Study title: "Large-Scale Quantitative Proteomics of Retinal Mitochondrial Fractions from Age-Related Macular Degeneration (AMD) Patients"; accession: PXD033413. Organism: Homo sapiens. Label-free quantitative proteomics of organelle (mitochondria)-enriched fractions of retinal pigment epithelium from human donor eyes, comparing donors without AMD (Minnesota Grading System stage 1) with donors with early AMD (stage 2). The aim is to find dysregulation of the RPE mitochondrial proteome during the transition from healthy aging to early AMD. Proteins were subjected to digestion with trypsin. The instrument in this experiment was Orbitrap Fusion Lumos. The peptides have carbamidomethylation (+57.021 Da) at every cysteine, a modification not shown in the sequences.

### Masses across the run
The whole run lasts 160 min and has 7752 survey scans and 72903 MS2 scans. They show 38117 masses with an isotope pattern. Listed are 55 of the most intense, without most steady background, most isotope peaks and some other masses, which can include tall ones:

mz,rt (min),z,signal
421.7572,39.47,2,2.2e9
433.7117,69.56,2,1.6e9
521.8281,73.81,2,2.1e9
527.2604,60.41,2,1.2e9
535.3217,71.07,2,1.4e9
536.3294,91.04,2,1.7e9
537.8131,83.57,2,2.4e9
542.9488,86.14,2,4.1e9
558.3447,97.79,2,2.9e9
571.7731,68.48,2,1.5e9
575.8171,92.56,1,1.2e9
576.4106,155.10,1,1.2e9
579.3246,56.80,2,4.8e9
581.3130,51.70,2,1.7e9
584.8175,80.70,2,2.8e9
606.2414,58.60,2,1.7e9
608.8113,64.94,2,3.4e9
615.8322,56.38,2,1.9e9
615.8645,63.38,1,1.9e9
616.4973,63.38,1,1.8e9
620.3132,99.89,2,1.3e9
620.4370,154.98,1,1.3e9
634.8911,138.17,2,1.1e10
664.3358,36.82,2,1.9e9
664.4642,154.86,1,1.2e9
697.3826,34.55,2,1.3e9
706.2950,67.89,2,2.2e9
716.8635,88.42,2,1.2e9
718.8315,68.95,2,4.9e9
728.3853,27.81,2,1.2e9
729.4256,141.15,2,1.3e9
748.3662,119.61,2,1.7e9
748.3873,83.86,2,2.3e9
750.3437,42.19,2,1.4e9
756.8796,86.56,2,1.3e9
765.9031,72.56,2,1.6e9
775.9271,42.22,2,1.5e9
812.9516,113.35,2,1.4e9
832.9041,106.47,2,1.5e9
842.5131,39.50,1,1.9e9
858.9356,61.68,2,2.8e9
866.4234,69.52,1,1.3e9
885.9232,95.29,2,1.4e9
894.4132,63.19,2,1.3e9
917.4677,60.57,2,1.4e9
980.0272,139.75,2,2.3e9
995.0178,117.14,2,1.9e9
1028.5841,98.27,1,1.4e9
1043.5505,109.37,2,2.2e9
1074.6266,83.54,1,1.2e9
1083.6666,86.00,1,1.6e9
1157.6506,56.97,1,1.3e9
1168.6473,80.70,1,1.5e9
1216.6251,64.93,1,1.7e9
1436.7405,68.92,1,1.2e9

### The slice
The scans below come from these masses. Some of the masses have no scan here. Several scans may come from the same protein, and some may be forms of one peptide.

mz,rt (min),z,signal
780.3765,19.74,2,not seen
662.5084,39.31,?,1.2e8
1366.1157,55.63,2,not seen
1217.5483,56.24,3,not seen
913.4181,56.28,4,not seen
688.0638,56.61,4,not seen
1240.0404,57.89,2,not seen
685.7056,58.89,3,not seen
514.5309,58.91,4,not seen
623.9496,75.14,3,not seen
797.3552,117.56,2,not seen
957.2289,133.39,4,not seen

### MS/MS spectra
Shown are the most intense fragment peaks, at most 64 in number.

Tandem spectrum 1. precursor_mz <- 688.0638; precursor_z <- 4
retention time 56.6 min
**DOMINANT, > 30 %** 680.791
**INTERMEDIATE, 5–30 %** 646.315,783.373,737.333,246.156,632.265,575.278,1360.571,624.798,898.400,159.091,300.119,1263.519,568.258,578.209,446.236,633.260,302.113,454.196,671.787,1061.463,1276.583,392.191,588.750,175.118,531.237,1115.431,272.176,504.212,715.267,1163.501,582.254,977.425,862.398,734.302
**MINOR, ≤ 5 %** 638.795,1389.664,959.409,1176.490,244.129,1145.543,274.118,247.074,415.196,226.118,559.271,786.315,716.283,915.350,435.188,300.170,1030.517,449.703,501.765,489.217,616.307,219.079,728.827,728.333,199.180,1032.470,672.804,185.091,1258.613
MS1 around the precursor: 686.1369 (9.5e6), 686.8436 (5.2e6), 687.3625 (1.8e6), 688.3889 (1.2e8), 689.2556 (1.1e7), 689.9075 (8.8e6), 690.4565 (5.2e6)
Proposed peptides:
#1 MDKEETKDWILPSDYDHAEAEAR (confidence 99%)
Source protein: Calumenin (CALU, O43852)
Peak labels: y12²⁺ 680.791 | y6 646.315 | y7 783.373 | y13²⁺ 737.333 | y2 246.156 | y11²⁺ 632.265 | y5 575.278 | y12 1360.571 | y8 898.400 | imm W 159.091 | int(PSD) 300.119 | y11 1263.519 | int(PSDYD) 578.209 | y4 446.236 | b5 633.260 | int(DW) 302.113 | y12³⁺ 454.196 | y12-H2O²⁺ 671.787 | y9 1061.463 | b10 1276.583 | y7²⁺ 392.191 | y10²⁺ 588.750 | y1 175.118 | y9²⁺ 531.237 | int(WI-CO) 272.176 | b4 504.212 | int(PSDYDH) 715.267 | b9 1163.501 | b9²⁺ 582.254 | b8 977.425 | b7 862.398 | b6 734.302 | b10²⁺ 638.795 | b11 1389.664 | b8-H2O 959.409 | y10 1176.490 | int(DK) 244.129 | int(DW-CO) 274.118 | b2 247.074 | int(DWI) 415.196 | int(WI) 300.170 | y8²⁺ 449.703 | b8²⁺ 489.217 | a2 219.079 | y13-H2O²⁺ 728.333 | int(PS) 185.091

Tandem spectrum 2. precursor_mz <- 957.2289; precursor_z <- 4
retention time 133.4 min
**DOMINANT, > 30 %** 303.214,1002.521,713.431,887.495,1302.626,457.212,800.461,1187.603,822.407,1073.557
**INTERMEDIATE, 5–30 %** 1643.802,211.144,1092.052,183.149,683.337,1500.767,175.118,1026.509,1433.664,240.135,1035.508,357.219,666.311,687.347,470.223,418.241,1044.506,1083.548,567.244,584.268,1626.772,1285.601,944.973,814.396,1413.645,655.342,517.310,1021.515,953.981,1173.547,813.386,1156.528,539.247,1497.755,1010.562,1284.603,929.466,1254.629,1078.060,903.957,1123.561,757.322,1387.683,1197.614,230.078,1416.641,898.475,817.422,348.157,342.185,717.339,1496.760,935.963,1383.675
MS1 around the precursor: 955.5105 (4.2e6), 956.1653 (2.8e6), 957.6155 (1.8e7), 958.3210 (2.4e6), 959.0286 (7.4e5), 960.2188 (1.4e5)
Proposed peptides:
#1 (-17.03)-QKTENVFVDEPLIHATTYIPLMDNADSSPVVDKR (confidence 99%)
Source protein: Kinectin (KTN1, Q86UP2)
Peak labels: y2 303.214 | y9 1002.521 | y6 713.431 | y8 887.495 | y12 1302.626 | int(PLMD) 457.212 | y7 800.461 | y11 1187.603 | y15²⁺ 822.407 | y10 1073.557 | y15 1643.802 | int(PL) 211.144 | b19²⁺ 1092.052 | int(PL-CO) 183.149 | b6 683.337 | y1 175.118 | y13 1433.664 | b2 240.135 | b18²⁺ 1035.508 | y6²⁺ 357.219 | b6-NH3 666.311 | b4 470.223 | y3 418.241 | b9 1044.506 | b19-NH3²⁺ 1083.548 | b5-NH3 567.244 | b5 584.268 | y15-NH3 1626.772 | y12-NH3 1285.601 | b17-H2O²⁺ 944.973 | a6 655.342 | y4 517.310 | b17²⁺ 953.981 | b10 1173.547 | b7-NH3 813.386 | b10-NH3 1156.528 | b13 iso1 1497.755 | y12-H2O 1284.603 | b8 929.466 | int(DN) 230.078 | y13-NH3 1416.641 | b14²⁺ 817.422 | int(PLM) 342.185 | y13²⁺ 717.339 | b13 1496.760 | b12 1383.675

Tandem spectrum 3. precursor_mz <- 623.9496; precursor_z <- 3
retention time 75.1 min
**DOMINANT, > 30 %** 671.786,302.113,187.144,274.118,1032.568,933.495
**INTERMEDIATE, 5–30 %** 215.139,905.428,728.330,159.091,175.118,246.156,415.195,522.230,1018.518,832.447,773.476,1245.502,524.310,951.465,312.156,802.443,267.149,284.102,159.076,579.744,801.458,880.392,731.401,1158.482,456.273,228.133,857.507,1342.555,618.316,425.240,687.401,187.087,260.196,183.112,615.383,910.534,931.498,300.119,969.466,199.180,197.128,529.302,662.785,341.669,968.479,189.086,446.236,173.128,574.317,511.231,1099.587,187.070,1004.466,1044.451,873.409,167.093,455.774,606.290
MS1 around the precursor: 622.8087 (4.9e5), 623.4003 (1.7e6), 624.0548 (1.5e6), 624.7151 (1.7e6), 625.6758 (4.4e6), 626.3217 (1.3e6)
Relative to scan 1, the neutral mass is about 879.40 Da lighter. Shared peaks include scan 1's y1, y2 and y4.
Proposed peptides:
#1 DWILPSDYD(-18.01)HAEAEAR (confidence 75%)
#2 DWILPSDYDHAE(-18.01)AEAR (confidence 10%)
The doubt is over which residue is modified.
Source protein: Calumenin (CALU, O43852)
Peak labels for the first candidate: y12²⁺ 671.786 | b2 302.113 | a2 274.118 | y13²⁺ 728.330 | imm W 159.091 | y1 175.118 | y2 246.156 | b3 415.195 | y9²⁺ 522.230 | y11 1245.502 | b2-H2O 284.102 | y10²⁺ 579.744 | y8 880.392 | y10 1158.482 | y12 1342.555 | int(PSD) 300.119 | y12-H2O²⁺ 662.785 | y4 446.236

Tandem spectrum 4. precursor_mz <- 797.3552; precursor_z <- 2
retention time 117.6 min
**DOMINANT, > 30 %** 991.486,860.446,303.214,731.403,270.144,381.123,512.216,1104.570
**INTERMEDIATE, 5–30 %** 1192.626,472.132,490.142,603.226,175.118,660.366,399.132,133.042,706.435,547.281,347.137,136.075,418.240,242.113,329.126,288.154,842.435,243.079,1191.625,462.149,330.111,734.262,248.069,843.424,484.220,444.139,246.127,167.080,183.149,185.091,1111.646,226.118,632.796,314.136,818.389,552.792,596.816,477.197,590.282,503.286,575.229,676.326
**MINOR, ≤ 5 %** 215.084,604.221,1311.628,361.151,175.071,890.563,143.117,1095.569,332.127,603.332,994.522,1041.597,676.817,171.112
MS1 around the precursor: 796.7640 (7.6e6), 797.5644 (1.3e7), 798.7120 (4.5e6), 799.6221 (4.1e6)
Proposed peptides:
#1 (-17.03)-QMSCLMEALEDKR (confidence 99%)
Source protein: Golgi apparatus protein 1 (GLG1, Q92896)
Peak labels: y8 991.486 | y7 860.446 | y2 303.214 | y6 731.403 | y9 1104.570 | b4-H2O 472.132 | b4 490.142 | b5 603.226 | y1 175.118 | y5 660.366 | imm C(cam) 133.042 | y4 547.281 | y3 418.240 | y7-H2O 842.435 | b2 243.079 | a4 462.149 | b3 330.111 | b6 734.262 | int(SC) 248.069 | y7-NH3 843.424 | y9²⁺ 552.792 | a5 575.229 | y11²⁺ 676.326 | a2 215.084 | int(SCL) 361.151 | int(MEA) 332.127

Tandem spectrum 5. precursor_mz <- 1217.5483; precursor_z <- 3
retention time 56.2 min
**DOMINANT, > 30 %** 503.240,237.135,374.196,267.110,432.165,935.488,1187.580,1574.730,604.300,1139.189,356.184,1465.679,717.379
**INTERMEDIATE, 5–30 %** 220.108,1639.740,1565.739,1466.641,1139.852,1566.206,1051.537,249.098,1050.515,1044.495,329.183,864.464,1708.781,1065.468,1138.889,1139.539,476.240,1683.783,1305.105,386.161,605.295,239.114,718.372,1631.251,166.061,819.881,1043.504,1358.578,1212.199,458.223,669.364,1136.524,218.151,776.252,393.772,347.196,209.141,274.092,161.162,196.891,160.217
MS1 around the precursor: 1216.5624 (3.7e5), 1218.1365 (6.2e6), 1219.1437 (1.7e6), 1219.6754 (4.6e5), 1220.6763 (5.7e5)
Proposed peptides:
#1 VHHEPQLSDKVHN(+0.98)DAQSFDYDHDAFLGAEEAK (confidence 70%)
#2 VHHEPQLSDKVHNDAQ(+0.98)SFDYDHDAFLGAEEAK (confidence 10%)
The doubt is over which residue is modified.
Source protein: Calumenin (CALU, O43852), if the peptide is right
Peak labels for the first candidate: b4 503.240 | b2 237.135 | b3 374.196 | int(HE) 267.110 | y9 935.488 | y11 1187.580 | y28²⁺ 1574.730 | y6 604.300 | b3-H2O 356.184 | y13 1465.679 | y7 717.379 | y28-H2O²⁺ 1565.739 | y28-NH3²⁺ 1566.206 | int(HE-H2O) 249.098 | y10 1050.515 | y3-H2O 329.183 | y8 864.464 | b15 1708.781 | y4 476.240 | int(HE-CO) 239.114 | b9 1043.504 | b23²⁺ 1358.578 | y4-H2O 458.223 | int(PQLSDK) 669.364 | y2 218.151 | y3 347.196 | a2 209.141

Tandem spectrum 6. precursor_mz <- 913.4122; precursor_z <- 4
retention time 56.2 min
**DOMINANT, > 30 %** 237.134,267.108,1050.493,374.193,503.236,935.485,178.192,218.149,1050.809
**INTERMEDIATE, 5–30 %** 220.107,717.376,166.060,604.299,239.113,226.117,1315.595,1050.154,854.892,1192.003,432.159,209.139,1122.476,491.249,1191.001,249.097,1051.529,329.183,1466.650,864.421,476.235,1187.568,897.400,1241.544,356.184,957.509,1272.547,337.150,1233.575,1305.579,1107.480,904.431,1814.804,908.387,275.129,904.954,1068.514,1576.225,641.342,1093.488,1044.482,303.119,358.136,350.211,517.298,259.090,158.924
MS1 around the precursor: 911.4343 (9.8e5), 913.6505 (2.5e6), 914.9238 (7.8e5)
Proposed peptides:
#1 VHHEPQLSDKVHN(+0.98)DAQSFDYDHDAFLGAEEAK (confidence 75%)
Source protein: Calumenin (CALU, O43852), if the peptide is right
Peak labels: b2 237.134 | int(HE) 267.108 | y10 1050.493 | b3 374.193 | b4 503.236 | y9 935.485 | y2 218.149 | y7 717.376 | y6 604.299 | int(HE-CO) 239.113 | int(PQ) 226.117 | y28³⁺ 1050.154 | b15²⁺ 854.892 | a2 209.139 | y20²⁺ 1122.476 | y21²⁺ 1191.001 | int(HE-H2O) 249.097 | y3-H2O 329.183 | y4 476.235 | y11 1187.568 | b3-H2O 356.184 | y16 1814.804 | y24³⁺ 908.387 | b19²⁺ 1093.488 | int(EE) 259.090

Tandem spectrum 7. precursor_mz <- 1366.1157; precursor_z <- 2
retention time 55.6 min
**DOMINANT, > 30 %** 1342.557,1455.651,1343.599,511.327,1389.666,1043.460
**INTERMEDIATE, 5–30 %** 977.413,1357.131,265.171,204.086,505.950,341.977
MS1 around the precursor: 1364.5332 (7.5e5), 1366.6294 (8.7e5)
Proposed peptides:
#1 MDKEETKDWILPSDYD(-18.01)HAEAEAR (confidence 25%)
Source protein: Calumenin (CALU, O43852), if the peptide is right
Peak labels: y12 1342.557 | y13 1455.651 | b11 1389.666 | y9 1043.460 | b8 977.413 | precursor-H2O²⁺ 1357.131

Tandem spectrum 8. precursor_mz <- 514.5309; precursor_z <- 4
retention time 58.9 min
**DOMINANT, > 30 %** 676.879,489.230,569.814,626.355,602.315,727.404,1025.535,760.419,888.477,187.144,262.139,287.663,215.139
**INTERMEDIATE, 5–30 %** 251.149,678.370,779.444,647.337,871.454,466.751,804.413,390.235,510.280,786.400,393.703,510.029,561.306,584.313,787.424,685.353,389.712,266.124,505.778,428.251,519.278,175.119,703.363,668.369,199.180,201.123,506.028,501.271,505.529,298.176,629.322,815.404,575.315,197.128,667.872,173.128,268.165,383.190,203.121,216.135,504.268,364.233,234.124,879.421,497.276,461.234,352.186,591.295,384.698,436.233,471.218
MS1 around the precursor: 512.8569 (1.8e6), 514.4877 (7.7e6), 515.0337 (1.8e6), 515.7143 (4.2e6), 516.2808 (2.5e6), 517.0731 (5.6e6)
Proposed peptides:
#1 SSKGELTTLIHQLQEKDK (confidence 99%)
Source protein: Kinectin (KTN1, Q86UP2)
Peak labels: y11²⁺ 676.879 | b5 489.230 | y9²⁺ 569.814 | y10²⁺ 626.355 | b6 602.315 | y12²⁺ 727.404 | y8 1025.535 | y6 760.419 | y7 888.477 | int(LT-CO) 187.144 | y2 262.139 | int(LT) 215.139 | int(IH) 251.149 | y5 647.337 | y7-NH3 871.454 | b8 804.413 | y3 390.235 | precursor-NH3⁴⁺ 510.280 | b8-H2O 786.400 | b8-H2O²⁺ 393.703 | precursor-H2O⁴⁺ 510.029 | y9-NH3²⁺ 561.306 | b7-H2O 685.353 | int(HQ) 266.124 | int(KGEL) 428.251 | y4 519.278 | b7 703.363 | y11-NH3²⁺ 668.369 | y4-H2O 501.271 | y5-H2O 629.322 | b11-H2O²⁺ 575.315 | int(LT-H2O) 197.128 | y11-H2O²⁺ 667.872 | int(SK) 216.135 | y8-H2O²⁺ 504.268 | int(LIH) 364.233 | a5 461.234 | b7²⁺ 352.186 | y7-NH3²⁺ 436.233 | b5-H2O 471.218

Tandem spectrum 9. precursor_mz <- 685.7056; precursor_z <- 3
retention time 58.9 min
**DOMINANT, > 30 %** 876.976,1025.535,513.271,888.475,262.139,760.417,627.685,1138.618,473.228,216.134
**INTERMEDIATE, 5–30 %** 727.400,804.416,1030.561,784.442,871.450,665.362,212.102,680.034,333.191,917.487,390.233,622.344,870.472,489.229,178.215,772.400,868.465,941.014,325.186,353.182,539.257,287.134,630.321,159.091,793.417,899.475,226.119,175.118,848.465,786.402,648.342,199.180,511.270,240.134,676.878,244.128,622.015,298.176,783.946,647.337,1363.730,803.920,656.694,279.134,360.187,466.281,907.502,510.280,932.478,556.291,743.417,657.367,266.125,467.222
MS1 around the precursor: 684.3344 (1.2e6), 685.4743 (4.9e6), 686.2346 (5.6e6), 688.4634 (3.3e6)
Same neutral mass as scan 8, at another charge and at about the same time. The peaks in common include scan 8's y2, y3, y5, y6, y7, y8, y11²⁺ and y12²⁺.
Proposed peptides:
#1 SSKGELTTLIHQLQEKDK (confidence 99%)
Source protein: Kinectin (KTN1, Q86UP2)
Peak labels: y15²⁺ 876.976 | y8 1025.535 | y8²⁺ 513.271 | y7 888.475 | y2 262.139 | y6 760.417 | y16³⁺ 627.685 | y9 1138.618 | int(SK) 216.134 | y12²⁺ 727.400 | y13²⁺ iso1 784.442 | y7-NH3 871.450 | precursor-NH3³⁺ 680.034 | b9 917.487 | y3 390.233 | y7-H2O 870.472 | b5 489.229 | y15-NH3²⁺ 868.465 | y16²⁺ 941.014 | b9-H2O 899.475 | y14²⁺ 848.465 | b8-H2O 786.402 | y11²⁺ 676.878 | y2-H2O 244.128 | y13²⁺ 783.946 | y5 647.337 | y17³⁺ 656.694 | b4 360.187 | int(HQ) 266.125
Probably mixed in: RPGQAPPDQEALQVVYER (3+), giving y1 175.118 | y3 467.222 | b5 510.280 | y5 665.362 | y6 793.417

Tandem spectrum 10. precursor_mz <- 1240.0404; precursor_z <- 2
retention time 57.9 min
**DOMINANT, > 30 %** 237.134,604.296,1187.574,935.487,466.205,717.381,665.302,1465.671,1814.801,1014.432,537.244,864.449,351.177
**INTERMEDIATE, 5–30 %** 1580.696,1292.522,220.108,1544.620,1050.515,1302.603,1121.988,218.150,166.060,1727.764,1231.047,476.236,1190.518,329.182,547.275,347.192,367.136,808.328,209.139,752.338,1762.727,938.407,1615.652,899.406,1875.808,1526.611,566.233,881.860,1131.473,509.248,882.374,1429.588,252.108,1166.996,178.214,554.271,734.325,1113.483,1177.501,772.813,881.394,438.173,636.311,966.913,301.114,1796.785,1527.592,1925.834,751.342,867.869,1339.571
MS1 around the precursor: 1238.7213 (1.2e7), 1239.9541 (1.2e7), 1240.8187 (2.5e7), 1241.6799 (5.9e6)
Proposed peptides:
#1 VHNDAQSFDYDHDAFLGAEEAK (confidence 99%)
Source protein: Calumenin (CALU, O43852)
Peak labels: b2 237.134 | y6 604.296 | y11 1187.574 | y9 935.487 | b4 466.205 | y7 717.381 | b6 665.302 | y13 1465.671 | y16 1814.801 | b9 1014.432 | b5 537.244 | y8 864.449 | b3 351.177 | y14 1580.696 | b11 1292.522 | b13 1544.620 | y10 1050.515 | y12 1302.603 | y20²⁺ 1121.988 | y2 218.150 | y15 1727.764 | precursor-H2O²⁺ 1231.047 | y4 476.236 | y21²⁺ 1190.518 | y3-H2O 329.182 | y5 547.275 | y3 347.192 | int(HND) 367.136 | b14²⁺ 808.328 | a2 209.139 | b7 752.338 | b15 1762.727 | b16²⁺ 938.407 | b14 1615.652 | b8 899.406 | b16 1875.808 | b13-H2O 1526.611 | b15²⁺ 881.860 | b20²⁺ 1131.473 | a5 509.248 | b8-NH3 882.374 | b12 1429.588 | int(HN) 252.108 | b21²⁺ 1166.996 | b7-H2O 734.325 | y20-NH3²⁺ 1113.483 | b10 1177.501 | b13²⁺ 772.813 | b8-H2O 881.394 | int(HNDA) 438.173 | b17²⁺ 966.913 | int(NDA) 301.114 | y16-H2O 1796.785 | b13-NH3 1527.592 | y17-NH3 1925.834

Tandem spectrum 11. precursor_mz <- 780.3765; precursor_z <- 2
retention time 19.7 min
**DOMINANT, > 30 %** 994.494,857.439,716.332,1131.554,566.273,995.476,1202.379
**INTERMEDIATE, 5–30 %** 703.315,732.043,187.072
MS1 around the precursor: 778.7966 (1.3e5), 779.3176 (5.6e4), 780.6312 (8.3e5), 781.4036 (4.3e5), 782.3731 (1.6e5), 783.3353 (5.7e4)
Proposed peptides:
#1 GEIEHHCSGLHRK (confidence 90%)
Source protein: Golgi apparatus protein 1 (GLG1, Q92896)
Peak labels: y8 994.494 | y7 857.439 | y9 1131.554 | y9²⁺ 566.273 | b6 703.315 | b2 187.072

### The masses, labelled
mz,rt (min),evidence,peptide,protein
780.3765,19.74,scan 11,GEIEHHCSGLHRK,GLG1
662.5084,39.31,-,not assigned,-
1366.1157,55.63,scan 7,MDKEETKDWILPSDYD(-18.01)HAEAEAR (only a guess),"CALU, if the peptide is right"
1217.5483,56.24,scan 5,VHHEPQLSDKVHN(+0.98)DAQSFDYDHDAFLGAEEAK (uncertain),"CALU, if the peptide is right"
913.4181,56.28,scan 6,VHHEPQLSDKVHN(+0.98)DAQSFDYDHDAFLGAEEAK (uncertain),"CALU, if the peptide is right"
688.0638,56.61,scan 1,MDKEETKDWILPSDYDHAEAEAR,CALU
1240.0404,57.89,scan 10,VHNDAQSFDYDHDAFLGAEEAK,CALU
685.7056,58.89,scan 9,SSKGELTTLIHQLQEKDK,KTN1
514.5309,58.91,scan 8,SSKGELTTLIHQLQEKDK,KTN1
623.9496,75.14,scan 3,DWILPSDYD(-18.01)HAEAEAR (site uncertain),CALU
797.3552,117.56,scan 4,(-17.03)-QMSCLMEALEDKR,GLG1
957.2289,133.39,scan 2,(-17.03)-QKTENVFVDEPLIHATTYIPLMDNADSSPVVDKR,KTN1

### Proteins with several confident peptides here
- Scans 1, 3 and 10: 3 peptides of Calumenin (CALU, O43852). These scans cover residues 38-59 and 249-271 of its 315 residues. Scans 5, 6 and 7 may belong here too.
- Scans 2, 8 and 9: 2 peptides of Kinectin (KTN1, Q86UP2). These scans cover residues 216-249 and 322-339 of its 1357 residues.
- Scans 4 and 11: 2 peptides of Golgi apparatus protein 1 (GLG1, Q92896). These scans cover residues 446-458 and 1089-1101 of its 1179 residues.